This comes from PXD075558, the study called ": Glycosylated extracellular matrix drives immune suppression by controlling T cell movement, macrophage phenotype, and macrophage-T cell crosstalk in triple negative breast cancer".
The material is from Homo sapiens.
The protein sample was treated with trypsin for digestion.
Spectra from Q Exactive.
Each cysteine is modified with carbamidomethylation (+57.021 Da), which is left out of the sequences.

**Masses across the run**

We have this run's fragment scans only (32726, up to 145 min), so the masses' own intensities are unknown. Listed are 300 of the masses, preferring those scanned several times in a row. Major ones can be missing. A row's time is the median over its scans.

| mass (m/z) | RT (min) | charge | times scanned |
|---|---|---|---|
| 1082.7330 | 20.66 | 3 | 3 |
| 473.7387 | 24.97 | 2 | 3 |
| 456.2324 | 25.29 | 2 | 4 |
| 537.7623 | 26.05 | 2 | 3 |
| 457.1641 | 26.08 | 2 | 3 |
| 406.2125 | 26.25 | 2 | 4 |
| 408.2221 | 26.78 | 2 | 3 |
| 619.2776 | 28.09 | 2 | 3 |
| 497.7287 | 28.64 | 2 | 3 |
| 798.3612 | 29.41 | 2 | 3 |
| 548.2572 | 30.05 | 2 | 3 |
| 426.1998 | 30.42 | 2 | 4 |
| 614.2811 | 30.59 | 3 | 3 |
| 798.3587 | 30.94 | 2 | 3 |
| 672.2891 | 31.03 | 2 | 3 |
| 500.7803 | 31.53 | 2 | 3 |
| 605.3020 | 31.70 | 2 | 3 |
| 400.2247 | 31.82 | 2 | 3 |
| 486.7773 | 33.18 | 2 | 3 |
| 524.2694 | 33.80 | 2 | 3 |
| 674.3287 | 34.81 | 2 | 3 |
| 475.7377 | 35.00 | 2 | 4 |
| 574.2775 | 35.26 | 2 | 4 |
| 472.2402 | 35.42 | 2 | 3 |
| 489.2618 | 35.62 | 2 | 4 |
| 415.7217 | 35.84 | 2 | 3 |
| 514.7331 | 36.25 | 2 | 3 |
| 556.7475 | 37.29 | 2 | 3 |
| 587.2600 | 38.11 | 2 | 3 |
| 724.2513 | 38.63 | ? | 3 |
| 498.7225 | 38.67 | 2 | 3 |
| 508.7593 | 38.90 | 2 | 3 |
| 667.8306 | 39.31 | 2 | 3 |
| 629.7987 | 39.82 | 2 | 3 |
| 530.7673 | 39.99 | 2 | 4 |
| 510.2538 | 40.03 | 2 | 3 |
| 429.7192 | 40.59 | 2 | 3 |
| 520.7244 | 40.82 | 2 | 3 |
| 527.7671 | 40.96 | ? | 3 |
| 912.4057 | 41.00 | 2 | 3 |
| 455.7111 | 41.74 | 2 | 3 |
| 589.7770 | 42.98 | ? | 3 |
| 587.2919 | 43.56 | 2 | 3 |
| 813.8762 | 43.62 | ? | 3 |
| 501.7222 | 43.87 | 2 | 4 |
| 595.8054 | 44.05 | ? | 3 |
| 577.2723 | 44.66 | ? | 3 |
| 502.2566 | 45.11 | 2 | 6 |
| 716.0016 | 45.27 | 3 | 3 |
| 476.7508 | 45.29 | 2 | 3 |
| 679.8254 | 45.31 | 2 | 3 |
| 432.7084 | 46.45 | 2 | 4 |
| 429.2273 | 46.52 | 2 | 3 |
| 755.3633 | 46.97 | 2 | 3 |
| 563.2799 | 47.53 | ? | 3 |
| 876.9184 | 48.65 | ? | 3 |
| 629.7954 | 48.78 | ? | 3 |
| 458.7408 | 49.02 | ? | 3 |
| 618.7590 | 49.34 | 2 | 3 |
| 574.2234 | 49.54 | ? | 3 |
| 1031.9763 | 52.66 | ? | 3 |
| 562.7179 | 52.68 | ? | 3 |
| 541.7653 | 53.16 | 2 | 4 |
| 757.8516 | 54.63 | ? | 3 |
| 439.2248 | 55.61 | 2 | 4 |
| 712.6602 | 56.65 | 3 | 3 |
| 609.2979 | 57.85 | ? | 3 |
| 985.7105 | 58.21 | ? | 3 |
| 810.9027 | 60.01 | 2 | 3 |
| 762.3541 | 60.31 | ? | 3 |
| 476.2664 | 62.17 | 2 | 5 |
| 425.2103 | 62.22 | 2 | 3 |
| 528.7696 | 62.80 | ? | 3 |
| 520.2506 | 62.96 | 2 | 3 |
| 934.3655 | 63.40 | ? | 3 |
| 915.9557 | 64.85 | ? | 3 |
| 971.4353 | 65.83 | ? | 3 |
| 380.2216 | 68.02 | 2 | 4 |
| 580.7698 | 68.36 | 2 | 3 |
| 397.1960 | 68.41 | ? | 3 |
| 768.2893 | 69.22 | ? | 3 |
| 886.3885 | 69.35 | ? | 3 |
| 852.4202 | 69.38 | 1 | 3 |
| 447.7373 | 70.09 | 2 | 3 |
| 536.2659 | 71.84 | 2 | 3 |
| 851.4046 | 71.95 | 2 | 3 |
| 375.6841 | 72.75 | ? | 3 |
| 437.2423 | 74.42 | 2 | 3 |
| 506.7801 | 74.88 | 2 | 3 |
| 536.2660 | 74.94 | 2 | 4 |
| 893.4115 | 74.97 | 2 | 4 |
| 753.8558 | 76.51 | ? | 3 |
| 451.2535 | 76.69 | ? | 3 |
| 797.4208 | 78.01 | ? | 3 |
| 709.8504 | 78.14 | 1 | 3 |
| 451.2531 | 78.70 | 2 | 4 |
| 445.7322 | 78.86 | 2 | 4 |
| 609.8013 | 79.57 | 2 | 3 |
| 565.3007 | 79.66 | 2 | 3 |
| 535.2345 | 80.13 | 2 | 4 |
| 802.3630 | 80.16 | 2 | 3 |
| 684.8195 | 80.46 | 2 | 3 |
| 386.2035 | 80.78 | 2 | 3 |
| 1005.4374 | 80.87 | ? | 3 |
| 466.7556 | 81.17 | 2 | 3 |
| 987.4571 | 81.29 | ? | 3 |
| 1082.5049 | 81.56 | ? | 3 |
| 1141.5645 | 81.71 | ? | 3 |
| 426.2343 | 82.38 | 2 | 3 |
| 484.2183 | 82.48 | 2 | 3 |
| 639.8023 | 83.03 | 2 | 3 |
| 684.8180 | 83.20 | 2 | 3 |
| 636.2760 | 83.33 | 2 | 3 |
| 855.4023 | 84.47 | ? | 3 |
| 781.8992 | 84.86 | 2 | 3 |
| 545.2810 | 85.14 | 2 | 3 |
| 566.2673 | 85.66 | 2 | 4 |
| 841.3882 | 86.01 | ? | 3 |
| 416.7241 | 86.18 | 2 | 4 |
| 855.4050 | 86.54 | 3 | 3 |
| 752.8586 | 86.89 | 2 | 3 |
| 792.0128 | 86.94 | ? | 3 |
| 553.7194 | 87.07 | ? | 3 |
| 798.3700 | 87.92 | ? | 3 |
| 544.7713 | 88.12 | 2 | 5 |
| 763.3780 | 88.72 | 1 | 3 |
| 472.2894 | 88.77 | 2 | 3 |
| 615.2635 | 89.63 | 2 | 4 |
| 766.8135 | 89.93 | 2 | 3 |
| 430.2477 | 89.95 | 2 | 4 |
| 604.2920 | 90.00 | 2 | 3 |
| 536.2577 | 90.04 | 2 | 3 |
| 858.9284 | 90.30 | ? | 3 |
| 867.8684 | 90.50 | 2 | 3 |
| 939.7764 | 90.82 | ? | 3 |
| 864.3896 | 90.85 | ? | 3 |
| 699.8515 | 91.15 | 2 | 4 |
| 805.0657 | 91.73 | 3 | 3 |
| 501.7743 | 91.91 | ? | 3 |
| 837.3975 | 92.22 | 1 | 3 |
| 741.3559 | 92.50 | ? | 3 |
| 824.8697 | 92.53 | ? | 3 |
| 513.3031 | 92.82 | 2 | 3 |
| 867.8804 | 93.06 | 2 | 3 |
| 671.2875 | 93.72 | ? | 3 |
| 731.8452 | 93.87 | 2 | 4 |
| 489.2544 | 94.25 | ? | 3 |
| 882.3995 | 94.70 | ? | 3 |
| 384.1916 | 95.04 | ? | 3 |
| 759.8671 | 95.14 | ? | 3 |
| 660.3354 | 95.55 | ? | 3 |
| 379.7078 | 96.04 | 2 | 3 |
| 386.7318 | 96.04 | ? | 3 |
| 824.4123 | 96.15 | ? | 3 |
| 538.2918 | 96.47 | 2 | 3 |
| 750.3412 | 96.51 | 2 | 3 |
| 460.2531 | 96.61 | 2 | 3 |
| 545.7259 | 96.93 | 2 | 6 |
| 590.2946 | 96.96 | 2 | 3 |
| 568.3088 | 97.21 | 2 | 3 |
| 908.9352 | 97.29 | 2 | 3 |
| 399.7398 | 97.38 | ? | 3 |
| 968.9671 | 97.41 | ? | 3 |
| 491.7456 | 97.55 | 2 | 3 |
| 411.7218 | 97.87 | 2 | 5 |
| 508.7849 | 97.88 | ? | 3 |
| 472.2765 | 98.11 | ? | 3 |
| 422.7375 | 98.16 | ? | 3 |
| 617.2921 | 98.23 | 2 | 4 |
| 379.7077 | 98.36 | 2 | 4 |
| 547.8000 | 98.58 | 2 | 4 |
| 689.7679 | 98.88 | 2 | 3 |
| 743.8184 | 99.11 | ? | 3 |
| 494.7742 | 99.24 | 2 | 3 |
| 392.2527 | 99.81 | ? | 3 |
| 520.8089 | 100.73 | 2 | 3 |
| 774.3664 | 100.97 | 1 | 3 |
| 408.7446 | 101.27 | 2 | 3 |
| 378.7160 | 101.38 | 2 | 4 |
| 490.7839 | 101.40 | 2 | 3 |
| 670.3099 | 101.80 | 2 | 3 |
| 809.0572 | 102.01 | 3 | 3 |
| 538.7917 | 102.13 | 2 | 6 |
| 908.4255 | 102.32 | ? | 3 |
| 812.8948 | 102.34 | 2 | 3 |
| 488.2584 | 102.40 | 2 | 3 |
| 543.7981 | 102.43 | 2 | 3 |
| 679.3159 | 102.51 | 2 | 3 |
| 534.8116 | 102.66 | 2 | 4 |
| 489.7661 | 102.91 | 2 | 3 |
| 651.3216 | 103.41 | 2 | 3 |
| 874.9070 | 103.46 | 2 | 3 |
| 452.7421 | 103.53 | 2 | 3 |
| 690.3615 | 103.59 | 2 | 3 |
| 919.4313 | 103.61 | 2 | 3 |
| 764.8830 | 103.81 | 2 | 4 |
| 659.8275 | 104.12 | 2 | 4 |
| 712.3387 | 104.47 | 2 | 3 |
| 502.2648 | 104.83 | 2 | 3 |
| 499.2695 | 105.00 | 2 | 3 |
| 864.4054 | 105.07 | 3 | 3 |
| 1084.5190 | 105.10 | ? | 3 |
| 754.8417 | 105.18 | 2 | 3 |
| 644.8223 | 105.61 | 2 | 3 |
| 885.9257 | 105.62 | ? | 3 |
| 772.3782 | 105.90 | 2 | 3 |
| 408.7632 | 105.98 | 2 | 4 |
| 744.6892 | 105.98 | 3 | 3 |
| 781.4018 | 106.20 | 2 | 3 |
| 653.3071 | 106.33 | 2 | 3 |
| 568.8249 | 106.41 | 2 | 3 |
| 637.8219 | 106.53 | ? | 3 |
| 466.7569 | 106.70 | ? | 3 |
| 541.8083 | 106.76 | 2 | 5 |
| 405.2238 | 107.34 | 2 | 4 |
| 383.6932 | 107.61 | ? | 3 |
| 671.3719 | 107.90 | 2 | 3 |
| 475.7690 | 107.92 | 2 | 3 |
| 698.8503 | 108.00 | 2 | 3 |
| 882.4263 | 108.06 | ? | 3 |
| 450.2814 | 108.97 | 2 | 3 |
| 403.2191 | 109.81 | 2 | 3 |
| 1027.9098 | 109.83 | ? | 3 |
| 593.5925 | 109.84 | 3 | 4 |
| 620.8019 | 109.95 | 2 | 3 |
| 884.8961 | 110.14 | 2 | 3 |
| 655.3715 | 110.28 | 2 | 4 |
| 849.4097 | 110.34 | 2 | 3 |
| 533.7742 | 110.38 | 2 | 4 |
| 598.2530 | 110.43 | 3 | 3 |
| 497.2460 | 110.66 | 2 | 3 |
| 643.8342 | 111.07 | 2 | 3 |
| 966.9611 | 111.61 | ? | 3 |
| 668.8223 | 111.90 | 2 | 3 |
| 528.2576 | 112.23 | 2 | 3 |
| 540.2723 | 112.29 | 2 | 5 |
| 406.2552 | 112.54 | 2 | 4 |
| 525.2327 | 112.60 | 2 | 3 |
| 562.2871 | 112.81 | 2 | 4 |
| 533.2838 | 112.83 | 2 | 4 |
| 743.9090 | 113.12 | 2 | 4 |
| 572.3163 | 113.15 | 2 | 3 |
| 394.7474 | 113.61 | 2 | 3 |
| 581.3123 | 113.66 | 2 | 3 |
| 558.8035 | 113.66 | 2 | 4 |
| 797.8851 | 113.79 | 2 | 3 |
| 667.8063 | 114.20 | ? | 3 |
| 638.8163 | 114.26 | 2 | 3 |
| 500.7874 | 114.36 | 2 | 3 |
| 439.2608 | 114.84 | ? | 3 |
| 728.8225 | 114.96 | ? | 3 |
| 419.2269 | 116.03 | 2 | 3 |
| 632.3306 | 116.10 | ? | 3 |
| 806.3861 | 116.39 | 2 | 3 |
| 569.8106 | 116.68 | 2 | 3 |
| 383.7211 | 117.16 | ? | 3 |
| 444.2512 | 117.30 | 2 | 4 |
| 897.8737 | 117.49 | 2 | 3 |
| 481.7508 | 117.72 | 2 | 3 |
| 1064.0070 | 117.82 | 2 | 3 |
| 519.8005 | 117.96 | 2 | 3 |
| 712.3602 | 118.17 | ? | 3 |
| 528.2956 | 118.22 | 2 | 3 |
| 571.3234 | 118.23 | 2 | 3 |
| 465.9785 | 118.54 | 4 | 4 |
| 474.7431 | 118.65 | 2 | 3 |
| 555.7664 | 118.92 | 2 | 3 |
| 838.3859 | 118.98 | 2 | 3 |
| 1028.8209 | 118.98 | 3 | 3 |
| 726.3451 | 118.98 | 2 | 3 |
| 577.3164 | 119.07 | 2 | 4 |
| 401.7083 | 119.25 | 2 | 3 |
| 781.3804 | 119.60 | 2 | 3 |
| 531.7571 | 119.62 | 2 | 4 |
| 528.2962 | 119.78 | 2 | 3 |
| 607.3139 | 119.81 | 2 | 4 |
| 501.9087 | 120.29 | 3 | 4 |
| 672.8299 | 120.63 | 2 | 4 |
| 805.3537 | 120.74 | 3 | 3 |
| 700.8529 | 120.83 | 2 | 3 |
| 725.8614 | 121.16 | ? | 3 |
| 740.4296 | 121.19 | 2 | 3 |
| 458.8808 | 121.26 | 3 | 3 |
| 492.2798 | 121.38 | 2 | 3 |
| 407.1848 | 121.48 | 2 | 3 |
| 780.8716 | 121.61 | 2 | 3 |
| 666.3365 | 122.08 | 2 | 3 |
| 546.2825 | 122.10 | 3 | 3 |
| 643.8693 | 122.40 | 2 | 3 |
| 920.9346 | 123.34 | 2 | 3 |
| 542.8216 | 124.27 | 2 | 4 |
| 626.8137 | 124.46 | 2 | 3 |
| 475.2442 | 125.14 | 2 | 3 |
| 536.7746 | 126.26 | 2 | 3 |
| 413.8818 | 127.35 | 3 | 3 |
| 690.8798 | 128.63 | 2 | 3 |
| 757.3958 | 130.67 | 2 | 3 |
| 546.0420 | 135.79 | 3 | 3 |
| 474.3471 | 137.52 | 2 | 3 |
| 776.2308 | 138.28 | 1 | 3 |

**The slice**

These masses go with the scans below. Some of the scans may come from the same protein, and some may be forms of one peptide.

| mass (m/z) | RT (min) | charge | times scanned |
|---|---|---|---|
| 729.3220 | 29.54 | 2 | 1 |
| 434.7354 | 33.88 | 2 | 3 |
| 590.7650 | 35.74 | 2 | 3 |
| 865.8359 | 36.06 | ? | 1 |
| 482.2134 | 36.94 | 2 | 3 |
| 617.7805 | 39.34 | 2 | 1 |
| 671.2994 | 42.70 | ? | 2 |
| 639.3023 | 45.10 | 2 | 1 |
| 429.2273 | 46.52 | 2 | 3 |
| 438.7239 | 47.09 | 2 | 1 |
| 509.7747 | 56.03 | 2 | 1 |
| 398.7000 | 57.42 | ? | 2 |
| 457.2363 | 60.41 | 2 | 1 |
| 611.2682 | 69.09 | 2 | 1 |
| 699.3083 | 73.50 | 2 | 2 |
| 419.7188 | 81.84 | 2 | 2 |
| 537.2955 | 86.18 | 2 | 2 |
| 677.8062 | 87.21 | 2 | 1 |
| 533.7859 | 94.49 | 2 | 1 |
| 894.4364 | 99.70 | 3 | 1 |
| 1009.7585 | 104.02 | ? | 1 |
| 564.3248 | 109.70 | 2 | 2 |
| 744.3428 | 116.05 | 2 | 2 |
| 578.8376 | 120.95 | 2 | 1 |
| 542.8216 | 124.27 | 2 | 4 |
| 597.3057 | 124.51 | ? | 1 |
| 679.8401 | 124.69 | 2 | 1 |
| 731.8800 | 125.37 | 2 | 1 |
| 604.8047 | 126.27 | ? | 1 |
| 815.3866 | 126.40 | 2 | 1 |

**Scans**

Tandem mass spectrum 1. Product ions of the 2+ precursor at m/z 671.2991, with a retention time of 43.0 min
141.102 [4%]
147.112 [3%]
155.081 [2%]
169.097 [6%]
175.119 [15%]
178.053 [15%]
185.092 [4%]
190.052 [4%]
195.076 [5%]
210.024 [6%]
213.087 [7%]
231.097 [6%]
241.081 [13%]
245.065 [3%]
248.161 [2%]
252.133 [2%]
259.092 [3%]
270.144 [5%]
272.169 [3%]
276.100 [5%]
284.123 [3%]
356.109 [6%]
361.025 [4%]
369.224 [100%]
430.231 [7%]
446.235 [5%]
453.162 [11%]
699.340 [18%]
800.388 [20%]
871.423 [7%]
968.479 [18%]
Best match: EEDPATGTGDPPR (0.99)
Source protein: Ubiquitin carboxyl-terminal hydrolase 5 (USP5, P45974)
Fragment annotation:
* 175.119 = y1
* 272.169 = y2
* 369.224 = y3
* 699.340 = y7
* 800.388 = y8
* 871.423 = y9
* 968.479 = y10
* 259.092 = b2
* 241.081 = b2-H2O
* 356.109 = b3-H2O
* 453.162 = b4-H2O
* 231.097 = a2
* 141.102 = PA-CO internal
* 169.097 = PA internal
* 185.092 = DP-CO internal
* 213.087 = DP internal
* 252.133 = PAT-H2O internal
* 270.144 = PAT internal
* 284.123 = DPA internal

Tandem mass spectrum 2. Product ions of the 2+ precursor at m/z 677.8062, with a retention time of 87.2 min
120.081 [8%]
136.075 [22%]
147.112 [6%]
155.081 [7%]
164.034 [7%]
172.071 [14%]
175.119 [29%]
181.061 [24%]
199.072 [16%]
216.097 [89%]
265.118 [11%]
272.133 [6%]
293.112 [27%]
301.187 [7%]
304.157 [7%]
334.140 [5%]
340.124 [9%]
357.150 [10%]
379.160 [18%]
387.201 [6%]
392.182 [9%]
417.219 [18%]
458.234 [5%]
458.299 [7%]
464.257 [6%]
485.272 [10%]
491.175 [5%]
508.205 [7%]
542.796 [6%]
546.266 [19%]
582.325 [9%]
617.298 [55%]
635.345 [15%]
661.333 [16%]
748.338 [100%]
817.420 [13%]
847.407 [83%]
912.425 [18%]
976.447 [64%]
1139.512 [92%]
Best match: SQYEVMAEQNR (0.99)
Source protein: Keratin, type I cytoskeletal 19 (KRT19, P08727) (or a close relative)
Fragment annotation:
* 175.119 = y1
* 417.219 = y3
* 546.266 = y4
* 617.298 = y5
* 748.338 = y6
* 847.407 = y7
* 976.447 = y8
* 1139.512 = y9
* 216.097 = b2
* 379.160 = b3
* 508.205 = b4
* 272.133 = y2-NH3
* 199.072 = b2-NH3
* 491.175 = b4-NH3
* 265.118 = YE-CO internal
* 293.112 = YE internal
* 392.182 = YEV internal
* 136.075 = Imm-Y

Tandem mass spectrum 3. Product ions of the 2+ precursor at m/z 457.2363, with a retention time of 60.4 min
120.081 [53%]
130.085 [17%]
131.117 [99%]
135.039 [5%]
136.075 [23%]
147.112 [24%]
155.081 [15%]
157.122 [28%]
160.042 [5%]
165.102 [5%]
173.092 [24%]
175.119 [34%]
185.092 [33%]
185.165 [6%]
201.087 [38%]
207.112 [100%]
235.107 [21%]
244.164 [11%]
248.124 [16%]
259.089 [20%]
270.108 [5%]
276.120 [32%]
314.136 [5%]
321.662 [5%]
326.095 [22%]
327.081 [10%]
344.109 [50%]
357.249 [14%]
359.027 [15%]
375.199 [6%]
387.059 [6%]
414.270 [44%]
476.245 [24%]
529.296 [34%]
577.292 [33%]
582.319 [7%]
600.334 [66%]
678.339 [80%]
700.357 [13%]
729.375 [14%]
Best match: (+42.01)-AAEADGPLK (0.99)
Source protein: Mannose-P-dolichol utilization defect 1 protein (MPDU1, O75352)
Fragment annotation:
* 147.112 = y1
* 357.249 = y3
* 414.270 = y4
* 529.296 = y5
* 600.334 = y6
* 729.375 = y7
* 185.092 = b2
* 314.136 = b3
* 130.085 = y1-NH3
* 582.319 = y6-H2O
* 270.108 = DGP internal

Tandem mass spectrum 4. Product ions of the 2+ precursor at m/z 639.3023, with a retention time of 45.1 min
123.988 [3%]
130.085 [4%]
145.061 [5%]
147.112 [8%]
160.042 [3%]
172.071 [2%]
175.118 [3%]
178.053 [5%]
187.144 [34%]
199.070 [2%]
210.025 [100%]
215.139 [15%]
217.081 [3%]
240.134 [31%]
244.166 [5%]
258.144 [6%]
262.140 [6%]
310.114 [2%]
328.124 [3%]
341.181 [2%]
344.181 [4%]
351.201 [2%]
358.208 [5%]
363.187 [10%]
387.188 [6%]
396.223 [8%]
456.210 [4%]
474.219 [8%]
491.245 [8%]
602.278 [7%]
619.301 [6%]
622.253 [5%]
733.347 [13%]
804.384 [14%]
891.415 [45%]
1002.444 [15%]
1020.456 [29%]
Best match: (+43.01)-TIESANQQTDK (0.90)
Source protein: Signal recognition particle subunit SRP72 (SRP72, O76094)
Fragment annotation:
* 147.112 = y1
* 262.140 = y2
* 363.187 = y3
* 491.245 = y4
* 619.301 = y5
* 733.347 = y6
* 804.384 = y7
* 891.415 = y8
* 1020.456 = y9
* 145.061 = b1
* 258.144 = b2
* 387.188 = b3
* 474.219 = b4
* 130.085 = y1-NH3
* 602.278 = y5-NH3
* 1002.444 = y9-H2O
* 240.134 = b2-H2O
* 456.210 = b4-H2O
* 199.070 = ES-H2O internal
* 217.081 = ES internal

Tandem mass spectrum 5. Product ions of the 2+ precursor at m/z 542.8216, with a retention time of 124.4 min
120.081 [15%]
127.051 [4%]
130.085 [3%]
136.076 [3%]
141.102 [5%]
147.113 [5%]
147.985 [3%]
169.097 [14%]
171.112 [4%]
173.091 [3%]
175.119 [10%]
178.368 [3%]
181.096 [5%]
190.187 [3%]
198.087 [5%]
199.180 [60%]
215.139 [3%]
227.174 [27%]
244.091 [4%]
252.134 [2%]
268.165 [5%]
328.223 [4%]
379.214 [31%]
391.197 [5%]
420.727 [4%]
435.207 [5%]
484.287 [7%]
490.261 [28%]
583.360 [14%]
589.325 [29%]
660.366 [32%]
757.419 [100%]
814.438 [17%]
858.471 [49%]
Best match: LITPAVVSER (0.99)
Source protein: Small ribosomal subunit protein eS25 (RPS25, P62851)
Fragment annotation:
* 175.119 = y1
* 391.197 = y3
* 490.261 = y4
* 589.325 = y5
* 660.366 = y6
* 757.419 = y7
* 379.214 = y7 2+
* 858.471 = y8
* 227.174 = b2
* 328.223 = b3
* 420.727 = y8-H2O 2+
* 199.180 = a2
* 141.102 = PA-CO internal
* 169.097 = PA internal
* 171.112 = AV internal
* 215.139 = IT internal
* 268.165 = PAV internal

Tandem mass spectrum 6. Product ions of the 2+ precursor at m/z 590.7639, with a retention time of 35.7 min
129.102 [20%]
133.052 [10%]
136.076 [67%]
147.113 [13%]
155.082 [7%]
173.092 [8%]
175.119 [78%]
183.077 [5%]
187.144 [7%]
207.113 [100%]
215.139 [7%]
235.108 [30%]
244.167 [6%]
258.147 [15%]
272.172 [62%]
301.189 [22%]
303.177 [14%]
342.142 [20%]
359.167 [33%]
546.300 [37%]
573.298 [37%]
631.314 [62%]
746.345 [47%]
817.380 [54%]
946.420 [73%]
Best match: AYEADAQEQR (0.99)
Source protein: Defensin-6 (DEFA6, Q01524)
Fragment annotation:
* 175.119 = y1
* 303.177 = y2
* 631.314 = y5
* 746.345 = y6
* 817.380 = y7
* 946.420 = y8
* 235.108 = b2
* 207.113 = a2
* 136.076 = Imm-Y

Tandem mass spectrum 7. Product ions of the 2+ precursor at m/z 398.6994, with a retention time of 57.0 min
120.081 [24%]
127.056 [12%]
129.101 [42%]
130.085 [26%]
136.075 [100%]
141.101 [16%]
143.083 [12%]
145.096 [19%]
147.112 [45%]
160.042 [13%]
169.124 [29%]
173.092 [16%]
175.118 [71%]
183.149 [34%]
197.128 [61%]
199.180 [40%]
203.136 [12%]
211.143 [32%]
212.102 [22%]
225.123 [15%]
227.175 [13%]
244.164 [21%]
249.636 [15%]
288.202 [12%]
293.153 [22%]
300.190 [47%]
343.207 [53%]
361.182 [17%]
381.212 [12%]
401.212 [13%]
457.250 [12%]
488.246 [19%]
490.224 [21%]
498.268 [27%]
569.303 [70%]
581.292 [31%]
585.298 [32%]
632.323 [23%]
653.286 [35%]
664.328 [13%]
Best match: (-17.03)-QLDNPAR (0.70)
Source protein: Ubiquitin carboxyl-terminal hydrolase 5 (USP5, P45974), if the peptide is right
Fragment annotation:
* 175.118 = y1
* 343.207 = y3
* 457.250 = y4
* 225.123 = b2
* 197.128 = a2

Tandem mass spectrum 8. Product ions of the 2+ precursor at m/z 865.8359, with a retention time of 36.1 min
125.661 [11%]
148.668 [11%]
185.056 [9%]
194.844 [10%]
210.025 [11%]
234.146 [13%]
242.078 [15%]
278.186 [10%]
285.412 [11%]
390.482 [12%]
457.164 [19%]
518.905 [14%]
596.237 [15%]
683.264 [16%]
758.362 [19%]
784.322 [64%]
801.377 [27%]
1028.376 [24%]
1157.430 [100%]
Best match: DSGSQVEEDTSCSDSK (0.90)
Source protein: 3',5'-cyclic-AMP phosphodiesterase 4D (PDE4D, Q08499)
Fragment annotation:
* 234.146 = y2
* 596.237 = y5
* 683.264 = y6
* 784.322 = y7
* 1028.376 = y9
* 1157.430 = y10
* 185.056 = b2-H2O
* 242.078 = b3-H2O
* 457.164 = b5-H2O

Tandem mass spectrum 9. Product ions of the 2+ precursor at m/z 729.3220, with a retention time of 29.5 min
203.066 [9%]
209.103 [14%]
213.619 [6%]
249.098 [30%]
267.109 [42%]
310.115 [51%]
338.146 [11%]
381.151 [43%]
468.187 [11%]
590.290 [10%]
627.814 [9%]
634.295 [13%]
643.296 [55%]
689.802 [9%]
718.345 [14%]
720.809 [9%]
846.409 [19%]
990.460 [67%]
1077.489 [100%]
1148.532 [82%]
Best match: (+43.01)-EHASGSGAQSEAAGR (0.90)
Source protein: Nuclear mitotic apparatus protein 1 (NUMA1, Q14980)
Fragment annotation:
* 590.290 = y6
* 718.345 = y7
* 846.409 = y9
* 990.460 = y11
* 1077.489 = y12
* 1148.532 = y13
* 643.296 = y14 2+
* 310.115 = b2
* 381.151 = b3
* 468.187 = b4
* 634.295 = y14-H2O 2+
* 720.809 = precursor-NH3 2+
* 209.103 = HA internal

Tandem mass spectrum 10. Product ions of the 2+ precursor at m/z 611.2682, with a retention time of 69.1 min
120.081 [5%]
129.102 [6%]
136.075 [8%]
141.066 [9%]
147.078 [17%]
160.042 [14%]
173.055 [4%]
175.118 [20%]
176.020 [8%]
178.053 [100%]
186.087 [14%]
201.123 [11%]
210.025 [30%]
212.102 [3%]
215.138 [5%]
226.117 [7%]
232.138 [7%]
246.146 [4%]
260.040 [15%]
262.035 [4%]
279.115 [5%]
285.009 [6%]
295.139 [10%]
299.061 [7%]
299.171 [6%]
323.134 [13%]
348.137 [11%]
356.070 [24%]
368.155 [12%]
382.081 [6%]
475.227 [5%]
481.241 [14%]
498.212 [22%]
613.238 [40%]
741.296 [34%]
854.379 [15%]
Best match: (-17.03)-QAANLQDCYR (0.99)
Source protein: DNA mismatch repair protein Msh2 (MSH2, P43246)
Fragment annotation:
* 175.118 = y1
* 498.212 = y3
* 613.238 = y4
* 741.296 = y5
* 854.379 = y6
* 368.155 = b4
* 481.241 = b5
* 226.117 = a3
* 299.171 = ANL internal
* 136.075 = Imm-Y

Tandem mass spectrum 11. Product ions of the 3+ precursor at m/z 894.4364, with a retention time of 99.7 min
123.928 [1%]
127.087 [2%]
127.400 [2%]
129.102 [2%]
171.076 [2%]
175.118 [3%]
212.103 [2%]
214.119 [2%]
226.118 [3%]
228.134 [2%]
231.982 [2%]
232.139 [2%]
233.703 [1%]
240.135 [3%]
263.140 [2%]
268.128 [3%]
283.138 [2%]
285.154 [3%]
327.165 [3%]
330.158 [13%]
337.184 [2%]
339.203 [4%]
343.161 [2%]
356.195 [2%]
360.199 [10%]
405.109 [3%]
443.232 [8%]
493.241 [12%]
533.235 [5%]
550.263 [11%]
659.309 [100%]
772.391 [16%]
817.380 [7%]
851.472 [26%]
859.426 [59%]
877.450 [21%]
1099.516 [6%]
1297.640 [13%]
Best match: GDIGPP(+15.99)GPQGPP(+15.99)GPQGPNGLSIP(+15.99)GEQGR (0.30)
Source protein: Collagen alpha-1(XII) chain (COL12A1, Q99715), if the peptide is right
Fragment annotation:
* 175.118 = y1
* 232.139 = y2
* 360.199 = y3
* 659.309 = y6
* 330.158 = y6 2+
* 772.391 = y7
* 859.426 = y8
* 1297.640 = y13
* 343.161 = b4
* 268.128 = b3-H2O
* 817.380 = b9-H2O
* 171.076 = P(+15.99)G internal
* 212.103 = PN internal
* 226.118 = PQ internal
* 283.138 = GPQ internal
* 285.154 = NGL internal
* 493.241 = PP(+15.99)GPQ internal
* 550.263 = PP(+15.99)GPQG internal

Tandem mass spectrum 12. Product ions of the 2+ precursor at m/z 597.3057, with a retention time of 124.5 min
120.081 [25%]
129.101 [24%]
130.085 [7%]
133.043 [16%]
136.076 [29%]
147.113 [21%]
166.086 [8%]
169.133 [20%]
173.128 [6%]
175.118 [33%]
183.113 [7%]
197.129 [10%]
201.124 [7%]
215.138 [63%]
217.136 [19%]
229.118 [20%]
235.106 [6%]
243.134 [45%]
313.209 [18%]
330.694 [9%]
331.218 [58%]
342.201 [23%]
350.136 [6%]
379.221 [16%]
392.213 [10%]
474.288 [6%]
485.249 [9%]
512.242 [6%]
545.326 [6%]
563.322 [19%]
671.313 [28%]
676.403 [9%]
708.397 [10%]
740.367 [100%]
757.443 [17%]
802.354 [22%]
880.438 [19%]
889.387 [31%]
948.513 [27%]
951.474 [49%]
Best match: LEAGDYADLVK (0.99)
Source protein: Cytoskeleton-associated protein 5 (CKAP5, Q14008)
Fragment annotation:
* 147.113 = y1
* 474.288 = y4
* 545.326 = y5
* 708.397 = y6
* 880.438 = y8
* 951.474 = y9
* 243.134 = b2
* 129.101 = y1-H2O
* 130.085 = y1-NH3
* 215.138 = a2
* 350.136 = DYA internal
* 136.076 = Imm-Y

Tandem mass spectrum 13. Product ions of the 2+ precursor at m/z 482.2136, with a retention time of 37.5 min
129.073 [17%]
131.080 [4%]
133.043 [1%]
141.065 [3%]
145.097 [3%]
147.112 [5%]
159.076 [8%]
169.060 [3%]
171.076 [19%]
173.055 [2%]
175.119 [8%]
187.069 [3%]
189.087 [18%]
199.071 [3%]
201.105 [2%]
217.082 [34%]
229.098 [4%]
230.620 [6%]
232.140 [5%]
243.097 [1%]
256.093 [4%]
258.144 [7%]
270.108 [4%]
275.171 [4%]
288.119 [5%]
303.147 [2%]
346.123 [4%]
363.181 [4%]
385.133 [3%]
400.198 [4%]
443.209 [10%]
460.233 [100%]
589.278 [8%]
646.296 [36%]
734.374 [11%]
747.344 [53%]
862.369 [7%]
Best match: TDTGEPMGR (0.99)
Source protein: Heat shock protein HSP 90-alpha (HSP90AA1, P07900)
Fragment annotation:
* 175.119 = y1
* 232.140 = y2
* 363.181 = y3
* 460.233 = y4
* 230.620 = y4 2+
* 589.278 = y5
* 646.296 = y6
* 747.344 = y7
* 862.369 = y8
* 217.082 = b2
* 443.209 = y4-NH3
* 199.071 = b2-H2O
* 189.087 = a2
* 131.080 = TG-CO internal
* 141.065 = TG-H2O internal
* 159.076 = TG internal
* 169.060 = GE-H2O internal
* 187.069 = GE internal
* 201.105 = PM-CO internal
* 229.098 = PM internal
* 270.108 = TGE-H2O internal
* 288.119 = TGE internal

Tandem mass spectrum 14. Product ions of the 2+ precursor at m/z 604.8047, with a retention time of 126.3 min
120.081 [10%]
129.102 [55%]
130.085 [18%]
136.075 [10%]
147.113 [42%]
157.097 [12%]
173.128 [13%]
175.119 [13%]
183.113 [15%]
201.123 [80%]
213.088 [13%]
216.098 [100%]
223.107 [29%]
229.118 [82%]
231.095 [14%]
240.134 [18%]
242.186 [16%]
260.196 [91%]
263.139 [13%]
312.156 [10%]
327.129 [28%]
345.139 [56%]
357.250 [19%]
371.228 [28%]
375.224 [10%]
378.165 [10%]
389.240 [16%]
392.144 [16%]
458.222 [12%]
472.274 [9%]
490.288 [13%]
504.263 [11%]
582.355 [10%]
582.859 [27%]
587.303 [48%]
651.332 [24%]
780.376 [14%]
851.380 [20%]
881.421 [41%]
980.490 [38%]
Best match: VEVTEFEDIK (0.99)
Source protein: Protein SET (SET, Q01105) (or a close relative)
Fragment annotation:
* 147.113 = y1
* 260.196 = y2
* 375.224 = y3
* 504.263 = y4
* 651.332 = y5
* 780.376 = y6
* 881.421 = y7
* 980.490 = y8
* 229.118 = b2
* 129.102 = y1-H2O
* 130.085 = y1-NH3
* 242.186 = y2-H2O
* 201.123 = a2
* 213.088 = TE-H2O internal
* 231.095 = TE internal
* 378.165 = TEF internal
* 392.144 = FED internal
* 120.081 = Imm-F

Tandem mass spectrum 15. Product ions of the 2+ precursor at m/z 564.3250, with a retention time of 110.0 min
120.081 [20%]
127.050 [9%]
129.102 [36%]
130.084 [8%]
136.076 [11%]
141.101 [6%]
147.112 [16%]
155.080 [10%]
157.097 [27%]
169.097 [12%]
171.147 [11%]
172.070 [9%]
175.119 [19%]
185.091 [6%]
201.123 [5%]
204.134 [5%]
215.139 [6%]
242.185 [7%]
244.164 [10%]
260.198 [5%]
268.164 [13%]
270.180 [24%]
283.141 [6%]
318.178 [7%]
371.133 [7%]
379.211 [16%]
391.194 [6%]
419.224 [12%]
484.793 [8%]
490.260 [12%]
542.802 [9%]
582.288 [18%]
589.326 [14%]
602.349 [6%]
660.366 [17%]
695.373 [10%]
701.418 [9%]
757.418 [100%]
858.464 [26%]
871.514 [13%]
Compared with scan 5, this peptide measures about 43.01 Da heavier. The peaks in common include that scan's y1, y3, y4, y5, y6, y7, y7 2+ and y8. Moved by the same mass: that scan's b2 to 270.180.
Best match: (+43.01)-LITPAVVSER (0.85)
Source protein: Small ribosomal subunit protein eS25 (RPS25, P62851)
Fragment annotation:
* 175.119 = y1
* 391.194 = y3
* 490.260 = y4
* 589.326 = y5
* 660.366 = y6
* 757.418 = y7
* 379.211 = y7 2+
* 858.464 = y8
* 157.097 = b1
* 270.180 = b2
* 129.102 = a1
* 242.185 = a2
* 141.101 = PA-CO internal
* 169.097 = PA internal
* 215.139 = IT internal
* 268.164 = PAV internal

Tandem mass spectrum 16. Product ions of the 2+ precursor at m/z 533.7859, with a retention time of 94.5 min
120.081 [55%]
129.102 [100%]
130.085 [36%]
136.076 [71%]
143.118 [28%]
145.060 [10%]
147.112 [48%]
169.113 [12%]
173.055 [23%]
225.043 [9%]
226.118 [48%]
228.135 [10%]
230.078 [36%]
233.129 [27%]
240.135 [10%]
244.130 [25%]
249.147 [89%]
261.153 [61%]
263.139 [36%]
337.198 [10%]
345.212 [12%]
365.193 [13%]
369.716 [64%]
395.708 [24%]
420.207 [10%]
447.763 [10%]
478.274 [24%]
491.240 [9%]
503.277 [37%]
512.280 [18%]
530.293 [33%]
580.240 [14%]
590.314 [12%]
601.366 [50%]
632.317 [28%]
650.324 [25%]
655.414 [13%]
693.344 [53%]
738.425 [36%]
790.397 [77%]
Best match: (+43.01)-EGVHGGLINK (0.90)
Source protein: Profilin-1 (PFN1, P07737)
Fragment annotation:
* 147.112 = y1
* 261.153 = y2
* 601.366 = y6
* 738.425 = y7
* 369.716 = y7 2+
* 447.763 = y9 2+
* 173.055 = b1
* 230.078 = b2
* 580.240 = b6
* 693.344 = b7
* 129.102 = y1-H2O
* 130.085 = y1-NH3
* 244.130 = y2-NH3
* 145.060 = a1
* 228.135 = GGL internal
* 365.193 = HGGL internal

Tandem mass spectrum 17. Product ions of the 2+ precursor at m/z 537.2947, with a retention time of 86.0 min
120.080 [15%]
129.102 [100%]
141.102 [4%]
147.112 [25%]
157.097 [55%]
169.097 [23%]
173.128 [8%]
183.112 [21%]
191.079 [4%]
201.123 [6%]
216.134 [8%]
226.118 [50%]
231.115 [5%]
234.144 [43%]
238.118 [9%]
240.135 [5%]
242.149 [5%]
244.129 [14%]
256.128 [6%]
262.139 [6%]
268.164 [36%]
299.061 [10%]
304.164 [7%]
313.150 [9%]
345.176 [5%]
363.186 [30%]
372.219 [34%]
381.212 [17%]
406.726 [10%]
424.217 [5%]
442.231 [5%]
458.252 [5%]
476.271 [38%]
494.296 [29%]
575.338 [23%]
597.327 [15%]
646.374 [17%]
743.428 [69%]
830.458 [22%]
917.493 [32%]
Best match: KDSPEEKIK (0.98)
Source protein: Intraflagellar transport protein 88 homolog (IFT88, Q13099)
Fragment annotation:
* 147.112 = y1
* 646.374 = y5
* 743.428 = y6
* 372.219 = y6 2+
* 830.458 = y7
* 244.129 = b2
* 129.102 = y1-H2O
* 406.726 = y7-H2O 2+
* 226.118 = b2-H2O
* 313.150 = b3-H2O
* 216.134 = a2
* 597.327 = PEEKI internal

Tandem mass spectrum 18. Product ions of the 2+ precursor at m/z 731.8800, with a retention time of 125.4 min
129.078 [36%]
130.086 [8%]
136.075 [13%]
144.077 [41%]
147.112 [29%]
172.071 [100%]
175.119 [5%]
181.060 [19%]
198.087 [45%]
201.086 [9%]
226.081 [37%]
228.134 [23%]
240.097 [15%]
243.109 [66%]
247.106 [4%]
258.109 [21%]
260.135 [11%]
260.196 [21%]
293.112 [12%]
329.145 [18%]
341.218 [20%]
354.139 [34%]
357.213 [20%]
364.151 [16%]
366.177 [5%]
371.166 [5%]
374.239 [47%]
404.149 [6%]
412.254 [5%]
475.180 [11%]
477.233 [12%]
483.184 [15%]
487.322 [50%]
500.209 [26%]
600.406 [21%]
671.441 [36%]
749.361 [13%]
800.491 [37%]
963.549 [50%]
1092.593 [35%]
Best match: (+43.01)-QAQEYEALLNIK (0.85)
Source protein: Keratin, type I cytoskeletal 18 (KRT18, P05783) (or a close relative)
Fragment annotation:
* 147.112 = y1
* 260.196 = y2
* 374.239 = y3
* 487.322 = y4
* 600.406 = y5
* 671.441 = y6
* 800.491 = y7
* 963.549 = y8
* 1092.593 = y9
* 172.071 = b1
* 243.109 = b2
* 371.166 = b3
* 500.209 = b4
* 130.086 = y1-NH3
* 357.213 = y3-NH3
* 226.081 = b2-NH3
* 354.139 = b3-NH3
* 483.184 = b4-NH3
* 144.077 = a1
* 201.086 = EA internal
* 228.134 = LN internal
* 240.097 = QE-H2O internal
* 258.109 = QE internal
* 293.112 = EY internal
* 329.145 = AQE internal
* 341.218 = LLN internal
* 364.151 = YEA internal
* 412.254 = ALLN internal
* 477.233 = YEAL internal
* 136.075 = Imm-Y

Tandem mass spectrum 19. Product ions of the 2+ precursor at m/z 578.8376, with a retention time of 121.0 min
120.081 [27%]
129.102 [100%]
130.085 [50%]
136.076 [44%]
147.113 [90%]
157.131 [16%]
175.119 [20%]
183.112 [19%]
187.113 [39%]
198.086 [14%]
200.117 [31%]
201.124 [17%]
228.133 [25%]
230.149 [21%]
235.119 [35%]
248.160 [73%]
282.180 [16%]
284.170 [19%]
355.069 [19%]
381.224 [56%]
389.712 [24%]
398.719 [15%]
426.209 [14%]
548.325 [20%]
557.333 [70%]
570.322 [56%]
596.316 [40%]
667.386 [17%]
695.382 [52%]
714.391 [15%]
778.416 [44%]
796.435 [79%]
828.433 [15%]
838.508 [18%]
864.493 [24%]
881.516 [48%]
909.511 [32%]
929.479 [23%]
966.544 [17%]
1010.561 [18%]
Best match: (+43.01)-RPELGVTLTK (0.65)
Source protein: Glycogenin-1 (GYG1, P46976), if the peptide is right
Fragment annotation:
* 147.113 = y1
* 248.160 = y2
* 200.117 = b1
* 426.209 = b3
* 596.316 = b5
* 695.382 = b6
* 796.435 = b7
* 398.719 = b7 2+
* 909.511 = b8
* 1010.561 = b9
* 129.102 = y1-H2O
* 130.085 = y1-NH3
* 230.149 = y2-H2O
* 778.416 = b7-H2O
* 389.712 = b7-H2O 2+
* 667.386 = a6
* 881.516 = a8
* 570.322 = precursor-NH3 2+
* 183.112 = VT-H2O internal
* 201.124 = VT internal

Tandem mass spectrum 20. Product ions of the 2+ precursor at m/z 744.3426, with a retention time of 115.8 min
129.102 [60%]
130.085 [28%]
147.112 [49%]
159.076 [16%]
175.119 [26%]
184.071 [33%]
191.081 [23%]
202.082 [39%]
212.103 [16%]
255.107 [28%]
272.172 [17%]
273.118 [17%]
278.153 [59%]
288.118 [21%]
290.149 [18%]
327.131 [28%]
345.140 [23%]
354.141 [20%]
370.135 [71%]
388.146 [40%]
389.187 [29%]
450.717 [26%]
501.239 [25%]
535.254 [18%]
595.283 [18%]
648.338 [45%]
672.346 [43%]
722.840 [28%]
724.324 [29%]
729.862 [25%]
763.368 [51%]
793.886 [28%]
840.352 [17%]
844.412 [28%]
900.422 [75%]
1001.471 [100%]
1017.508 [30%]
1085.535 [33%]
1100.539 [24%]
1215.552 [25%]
Best match: (+43.01)-GTADVTHDLQEMK (0.85)
Source protein: Solute carrier family 2, facilitated glucose transporter member 1 (SLC2A1, P11166)
Fragment annotation:
* 147.112 = y1
* 278.153 = y2
* 535.254 = y4
* 648.338 = y5
* 763.368 = y6
* 900.422 = y7
* 450.717 = y7 2+
* 1001.471 = y8
* 501.239 = y8 2+
* 1100.539 = y9
* 202.082 = b2
* 273.118 = b3
* 388.146 = b4
* 840.352 = b8
* 129.102 = y1-H2O
* 130.085 = y1-NH3
* 389.187 = y3-H2O
* 184.071 = b2-H2O
* 255.107 = b3-H2O
* 370.135 = b4-H2O
* 288.118 = TAD internal
* 354.141 = THD internal

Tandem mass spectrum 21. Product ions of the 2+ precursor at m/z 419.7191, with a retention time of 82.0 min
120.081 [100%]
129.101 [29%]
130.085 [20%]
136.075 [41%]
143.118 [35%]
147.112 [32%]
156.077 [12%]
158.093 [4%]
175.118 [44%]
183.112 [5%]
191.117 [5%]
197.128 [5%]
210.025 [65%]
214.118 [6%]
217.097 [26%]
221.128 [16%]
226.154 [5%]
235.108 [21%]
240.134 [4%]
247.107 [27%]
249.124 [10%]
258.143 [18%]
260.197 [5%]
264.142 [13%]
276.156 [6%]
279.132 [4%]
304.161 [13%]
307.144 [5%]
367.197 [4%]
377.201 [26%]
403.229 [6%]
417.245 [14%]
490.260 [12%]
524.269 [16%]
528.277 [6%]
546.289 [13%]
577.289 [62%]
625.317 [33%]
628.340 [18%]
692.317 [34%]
Best match: KPTYSDK (0.50)
Source protein: CWF19-like protein 2 (CWF19L2, Q2TBE0), if the peptide is right
Fragment annotation:
* 147.112 = y1
* 307.144 = y5 2+
* 226.154 = b2
* 490.260 = b4
* 577.289 = b5
* 692.317 = b6
* 129.101 = y1-H2O
* 130.085 = y1-NH3
* 136.075 = Imm-Y

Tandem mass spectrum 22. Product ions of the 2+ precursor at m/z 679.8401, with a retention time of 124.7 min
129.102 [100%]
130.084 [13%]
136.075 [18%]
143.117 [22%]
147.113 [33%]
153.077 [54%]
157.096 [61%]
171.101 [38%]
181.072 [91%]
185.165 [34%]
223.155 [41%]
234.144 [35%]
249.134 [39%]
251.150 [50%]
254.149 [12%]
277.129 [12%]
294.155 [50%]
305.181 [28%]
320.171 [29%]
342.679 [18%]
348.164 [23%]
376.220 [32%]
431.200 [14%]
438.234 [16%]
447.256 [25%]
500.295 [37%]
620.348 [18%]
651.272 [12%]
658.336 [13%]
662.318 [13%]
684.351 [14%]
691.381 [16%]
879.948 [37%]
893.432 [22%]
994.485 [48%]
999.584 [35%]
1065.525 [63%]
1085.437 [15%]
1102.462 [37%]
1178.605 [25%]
Best match: (+43.01)-HLATSDMLAAASK (0.85)
Source protein: Endoplasmic reticulum metallopeptidase 1 (ERMP1, Q7Z2K6)
Fragment annotation:
* 147.113 = y1
* 234.144 = y2
* 305.181 = y3
* 376.220 = y4
* 447.256 = y5
* 691.381 = y7
* 893.432 = y9
* 994.485 = y10
* 1065.525 = y11
* 1178.605 = y12
* 181.072 = b1
* 294.155 = b2
* 129.102 = y1-H2O
* 130.084 = y1-NH3
* 153.077 = a1

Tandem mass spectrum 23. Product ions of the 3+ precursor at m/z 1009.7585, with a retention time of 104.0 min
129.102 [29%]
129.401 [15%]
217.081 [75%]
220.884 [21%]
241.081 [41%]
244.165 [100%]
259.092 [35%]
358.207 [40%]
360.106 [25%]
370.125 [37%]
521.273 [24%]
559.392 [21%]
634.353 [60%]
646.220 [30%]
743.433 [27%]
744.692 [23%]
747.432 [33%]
Best match: EEEEEEQISESESEDEENEIIYNPK (0.90)
Source protein: Splicing factor 3A subunit 3 (SF3A3, Q12874)
Fragment annotation:
* 244.165 = y2
* 358.207 = y3
* 521.273 = y4
* 634.353 = y5
* 747.432 = y6
* 259.092 = b2
* 646.220 = b5
* 129.102 = y1-H2O
* 241.081 = b2-H2O
* 370.125 = b3-H2O
* 217.081 = SE internal

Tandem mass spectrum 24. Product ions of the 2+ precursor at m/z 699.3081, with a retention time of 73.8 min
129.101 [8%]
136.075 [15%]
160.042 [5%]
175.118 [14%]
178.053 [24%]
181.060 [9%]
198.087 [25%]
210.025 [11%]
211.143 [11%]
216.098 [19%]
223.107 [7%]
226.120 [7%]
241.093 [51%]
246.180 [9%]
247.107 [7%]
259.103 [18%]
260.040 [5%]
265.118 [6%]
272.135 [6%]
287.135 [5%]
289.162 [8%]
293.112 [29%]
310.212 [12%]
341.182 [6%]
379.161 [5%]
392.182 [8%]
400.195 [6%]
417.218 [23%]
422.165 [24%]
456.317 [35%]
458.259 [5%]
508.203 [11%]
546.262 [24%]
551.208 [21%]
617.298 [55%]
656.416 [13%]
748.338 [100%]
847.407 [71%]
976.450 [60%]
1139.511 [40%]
Relative to scan 2, the neutral mass is about 43.00 Da heavier. Recurring here: scan 2's y1, y3, y4, y5, y6, y7, y8 and y9. Shifted by that mass: scan 2's b2 to 259.103, b3 to 422.165, b4 to 551.208.
Best match: (+43.01)-SQYEVMAEQNR (0.90)
Source protein: Keratin, type I cytoskeletal 19 (KRT19, P08727) (or a close relative)
Fragment annotation:
* 175.118 = y1
* 289.162 = y2
* 417.218 = y3
* 546.262 = y4
* 617.298 = y5
* 748.338 = y6
* 847.407 = y7
* 976.450 = y8
* 1139.511 = y9
* 259.103 = b2
* 422.165 = b3
* 551.208 = b4
* 272.135 = y2-NH3
* 400.195 = y3-NH3
* 241.093 = b2-H2O
* 265.118 = YE-CO internal
* 293.112 = YE internal
* 392.182 = YEV internal
* 136.075 = Imm-Y

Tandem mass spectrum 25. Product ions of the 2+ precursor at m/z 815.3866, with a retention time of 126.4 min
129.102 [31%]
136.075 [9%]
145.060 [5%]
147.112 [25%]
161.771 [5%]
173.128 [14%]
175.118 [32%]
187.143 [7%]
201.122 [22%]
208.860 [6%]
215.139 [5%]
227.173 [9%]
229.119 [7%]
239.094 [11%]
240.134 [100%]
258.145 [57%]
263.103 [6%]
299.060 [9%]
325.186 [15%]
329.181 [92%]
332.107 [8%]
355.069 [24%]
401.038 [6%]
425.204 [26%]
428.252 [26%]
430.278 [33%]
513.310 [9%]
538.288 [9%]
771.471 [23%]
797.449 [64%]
Best match: (+43.01)-TIAVDFASEDIYDK (0.90)
Source protein: Very-long-chain 3-oxoacyl-CoA reductase (HSD17B12, Q53GQ0)
Fragment annotation:
* 147.112 = y1
* 425.204 = y3
* 538.288 = y4
* 145.060 = b1
* 258.145 = b2
* 329.181 = b3
* 428.252 = b4
* 129.102 = y1-H2O
* 240.134 = b2-H2O
* 201.122 = DI-CO internal
* 229.119 = DI internal
* 263.103 = DF internal
* 332.107 = SED internal
* 136.075 = Imm-Y

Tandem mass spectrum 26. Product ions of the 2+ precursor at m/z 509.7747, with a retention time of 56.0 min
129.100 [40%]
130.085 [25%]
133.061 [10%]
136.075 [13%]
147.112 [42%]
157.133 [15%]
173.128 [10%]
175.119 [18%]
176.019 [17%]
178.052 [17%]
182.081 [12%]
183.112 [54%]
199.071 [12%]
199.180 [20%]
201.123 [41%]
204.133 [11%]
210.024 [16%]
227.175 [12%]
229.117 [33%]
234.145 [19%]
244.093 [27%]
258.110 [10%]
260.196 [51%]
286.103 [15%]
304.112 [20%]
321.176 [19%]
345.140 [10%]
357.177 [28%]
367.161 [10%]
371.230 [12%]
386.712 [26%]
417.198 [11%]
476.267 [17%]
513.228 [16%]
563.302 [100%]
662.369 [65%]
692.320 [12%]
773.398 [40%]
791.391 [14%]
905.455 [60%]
Best match: LDQVSSEIK (0.99)
Source protein: Very-long-chain 3-oxoacyl-CoA reductase (HSD17B12, Q53GQ0)
Fragment annotation:
* 147.112 = y1
* 260.196 = y2
* 476.267 = y4
* 563.302 = y5
* 662.369 = y6
* 905.455 = y8
* 229.117 = b2
* 357.177 = b3
* 129.100 = y1-H2O
* 130.085 = y1-NH3
* 371.230 = y3-H2O
* 773.398 = y7-NH3
* 386.712 = y7-H2O 2+
* 201.123 = a2
* 244.093 = DQ internal
* 286.103 = SSE-H2O internal
* 304.112 = SSE internal
* 417.198 = SSEI internal

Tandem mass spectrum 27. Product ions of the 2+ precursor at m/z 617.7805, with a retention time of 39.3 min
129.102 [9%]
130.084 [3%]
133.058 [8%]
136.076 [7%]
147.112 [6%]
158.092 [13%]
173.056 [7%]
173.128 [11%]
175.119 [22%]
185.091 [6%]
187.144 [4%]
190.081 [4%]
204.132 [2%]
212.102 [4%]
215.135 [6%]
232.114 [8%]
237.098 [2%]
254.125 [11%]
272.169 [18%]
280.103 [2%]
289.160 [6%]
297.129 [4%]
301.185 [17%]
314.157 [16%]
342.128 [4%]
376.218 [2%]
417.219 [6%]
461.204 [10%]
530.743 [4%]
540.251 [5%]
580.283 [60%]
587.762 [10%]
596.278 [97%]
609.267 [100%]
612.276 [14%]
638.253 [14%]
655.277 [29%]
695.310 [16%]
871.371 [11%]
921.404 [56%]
Best match: (+43.01)-NRPEDYQGGR (0.85)
Source protein: Protein disulfide-isomerase A6 (PDIA6, Q15084)
Fragment annotation:
* 175.119 = y1
* 289.160 = y3
* 417.219 = y4
* 580.283 = y5
* 695.310 = y6
* 921.404 = y8
* 461.204 = y8 2+
* 314.157 = b2
* 540.251 = b4
* 655.277 = b5
* 158.092 = y1-NH3
* 530.743 = y9-NH3 2+
* 297.129 = b2-NH3
* 638.253 = b5-NH3
* 609.267 = precursor-NH3 2+
* 342.128 = PED internal
* 136.076 = Imm-Y

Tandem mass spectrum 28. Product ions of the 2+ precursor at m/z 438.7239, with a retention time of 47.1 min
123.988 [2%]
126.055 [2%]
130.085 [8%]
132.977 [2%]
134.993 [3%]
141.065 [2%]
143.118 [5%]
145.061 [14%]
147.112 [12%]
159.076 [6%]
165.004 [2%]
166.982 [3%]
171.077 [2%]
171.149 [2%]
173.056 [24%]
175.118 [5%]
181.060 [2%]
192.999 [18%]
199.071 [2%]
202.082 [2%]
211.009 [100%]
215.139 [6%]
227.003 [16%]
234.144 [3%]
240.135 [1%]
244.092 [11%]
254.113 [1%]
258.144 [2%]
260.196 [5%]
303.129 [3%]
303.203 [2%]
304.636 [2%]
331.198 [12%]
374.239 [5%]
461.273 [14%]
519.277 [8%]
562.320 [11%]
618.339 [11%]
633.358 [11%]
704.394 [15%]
Best match: DGKDSNIK (0.99)
Source protein: Zinc finger and BTB domain-containing protein 1 (ZBTB1, Q9Y2K1)
Fragment annotation:
* 147.112 = y1
* 260.196 = y2
* 374.239 = y3
* 461.273 = y4
* 704.394 = y6
* 173.056 = b2
* 130.085 = y1-NH3
* 145.061 = a2

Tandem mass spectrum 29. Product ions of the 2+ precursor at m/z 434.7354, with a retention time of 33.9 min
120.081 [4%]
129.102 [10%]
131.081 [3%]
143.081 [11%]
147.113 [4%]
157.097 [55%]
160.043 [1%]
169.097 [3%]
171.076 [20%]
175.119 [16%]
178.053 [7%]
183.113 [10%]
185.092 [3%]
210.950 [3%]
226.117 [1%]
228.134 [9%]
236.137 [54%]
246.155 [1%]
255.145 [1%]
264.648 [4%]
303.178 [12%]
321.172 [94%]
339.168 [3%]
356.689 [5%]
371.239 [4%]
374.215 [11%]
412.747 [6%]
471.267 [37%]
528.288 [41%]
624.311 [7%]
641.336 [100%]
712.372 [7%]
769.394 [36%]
Best match: VGAP(+15.99)GPAGAR (0.90)
Source protein: Collagen alpha-2(I) chain (COL1A2, P08123)
Fragment annotation:
* 175.119 = y1
* 246.155 = y2
* 303.178 = y3
* 374.215 = y4
* 471.267 = y5
* 236.137 = y5 2+
* 528.288 = y6
* 264.648 = y6 2+
* 641.336 = y7
* 321.172 = y7 2+
* 712.372 = y8
* 356.689 = y8 2+
* 769.394 = y9
* 157.097 = b2
* 228.134 = b3
* 624.311 = y7-NH3
* 129.102 = a2
* 143.081 = P(+15.99)G-CO internal
* 169.097 = PA internal
* 171.076 = P(+15.99)G internal
* 185.092 = AP(+15.99) internal
* 226.117 = GPA internal
* 339.168 = AP(+15.99)GP internal

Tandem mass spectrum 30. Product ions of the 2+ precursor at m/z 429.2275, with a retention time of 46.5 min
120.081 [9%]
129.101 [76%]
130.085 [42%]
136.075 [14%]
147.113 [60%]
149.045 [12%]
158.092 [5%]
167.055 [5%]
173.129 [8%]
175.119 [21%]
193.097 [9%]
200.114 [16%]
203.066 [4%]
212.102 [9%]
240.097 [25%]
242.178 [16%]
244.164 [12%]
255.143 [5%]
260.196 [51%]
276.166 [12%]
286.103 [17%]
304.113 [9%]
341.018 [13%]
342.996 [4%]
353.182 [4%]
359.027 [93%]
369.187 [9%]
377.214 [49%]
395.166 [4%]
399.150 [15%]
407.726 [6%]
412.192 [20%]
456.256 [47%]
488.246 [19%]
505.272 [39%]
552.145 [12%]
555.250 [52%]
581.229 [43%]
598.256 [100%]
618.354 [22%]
Best match: (-17.03)-QQLQTTR (0.99)
Source protein: Pre-mRNA-processing factor 19 (PRPF19, Q9UMS4)
Fragment annotation:
* 175.119 = y1
* 276.166 = y2
* 377.214 = y3
* 505.272 = y4
* 618.354 = y5
* 240.097 = b2
* 353.182 = b3
* 158.092 = y1-NH3
* 488.246 = y4-NH3
* 212.102 = a2

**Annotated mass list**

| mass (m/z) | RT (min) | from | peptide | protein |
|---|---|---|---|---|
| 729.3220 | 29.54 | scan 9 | (+43.01)-EHASGSGAQSEAAGR | NUMA1 |
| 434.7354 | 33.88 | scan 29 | VGAP(+15.99)GPAGAR | COL1A2 |
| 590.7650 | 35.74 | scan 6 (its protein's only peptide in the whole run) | AYEADAQEQR | DEFA6 (rests on one peptide) |
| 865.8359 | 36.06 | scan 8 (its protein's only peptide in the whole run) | DSGSQVEEDTSCSDSK | PDE4D (rests on one peptide) |
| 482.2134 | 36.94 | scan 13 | TDTGEPMGR | HSP90AA1 |
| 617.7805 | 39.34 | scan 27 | (+43.01)-NRPEDYQGGR | PDIA6 |
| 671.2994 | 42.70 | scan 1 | EEDPATGTGDPPR | USP5 |
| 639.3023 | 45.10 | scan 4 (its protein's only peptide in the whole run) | (+43.01)-TIESANQQTDK | SRP72 (rests on one peptide) |
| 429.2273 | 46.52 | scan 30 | (-17.03)-QQLQTTR | PRPF19 |
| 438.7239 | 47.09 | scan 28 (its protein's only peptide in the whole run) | DGKDSNIK | ZBTB1 (rests on one peptide) |
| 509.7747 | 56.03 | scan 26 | LDQVSSEIK | HSD17B12 |
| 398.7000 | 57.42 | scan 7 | (-17.03)-QLDNPAR (uncertain) | USP5, if the peptide is right |
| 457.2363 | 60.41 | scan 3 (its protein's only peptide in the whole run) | (+42.01)-AAEADGPLK | MPDU1 (rests on one peptide) |
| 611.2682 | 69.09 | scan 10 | (-17.03)-QAANLQDCYR | MSH2 |
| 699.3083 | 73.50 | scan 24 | (+43.01)-SQYEVMAEQNR | KRT19 (or a close relative) |
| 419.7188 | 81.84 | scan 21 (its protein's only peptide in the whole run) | KPTYSDK (uncertain) | CWF19L2, if the peptide is right (rests on one peptide) |
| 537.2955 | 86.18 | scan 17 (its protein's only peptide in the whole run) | KDSPEEKIK | IFT88 (rests on one peptide) |
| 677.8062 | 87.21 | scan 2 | SQYEVMAEQNR | KRT19 (or a close relative) |
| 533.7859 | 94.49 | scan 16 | (+43.01)-EGVHGGLINK | PFN1 |
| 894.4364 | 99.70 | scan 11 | GDIGPP(+15.99)GPQGPP(+15.99)GPQGPNGLSIP(+15.99)GEQGR (only a guess) | COL12A1, if the peptide is right |
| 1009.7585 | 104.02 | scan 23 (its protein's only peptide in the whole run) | EEEEEEQISESESEDEENEIIYNPK | SF3A3 (rests on one peptide) |
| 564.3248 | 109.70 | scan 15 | (+43.01)-LITPAVVSER | RPS25 |
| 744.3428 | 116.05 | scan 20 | (+43.01)-GTADVTHDLQEMK | SLC2A1 |
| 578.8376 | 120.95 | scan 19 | (+43.01)-RPELGVTLTK (uncertain) | GYG1, if the peptide is right |
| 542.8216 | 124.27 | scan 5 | LITPAVVSER | RPS25 |
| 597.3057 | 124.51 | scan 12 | LEAGDYADLVK | CKAP5 |
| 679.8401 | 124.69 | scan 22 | (+43.01)-HLATSDMLAAASK | ERMP1 |
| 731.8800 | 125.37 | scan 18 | (+43.01)-QAQEYEALLNIK | KRT18 (or a close relative) |
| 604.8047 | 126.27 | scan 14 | VEVTEFEDIK | SET (or a close relative) |
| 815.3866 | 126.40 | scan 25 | (+43.01)-TIAVDFASEDIYDK | HSD17B12 |

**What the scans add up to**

- Scans 25 and 26: 2 peptides of Very-long-chain 3-oxoacyl-CoA reductase (HSD17B12, Q53GQ0). These scans cover residues 87-95 and 104-117 of its 312 residues.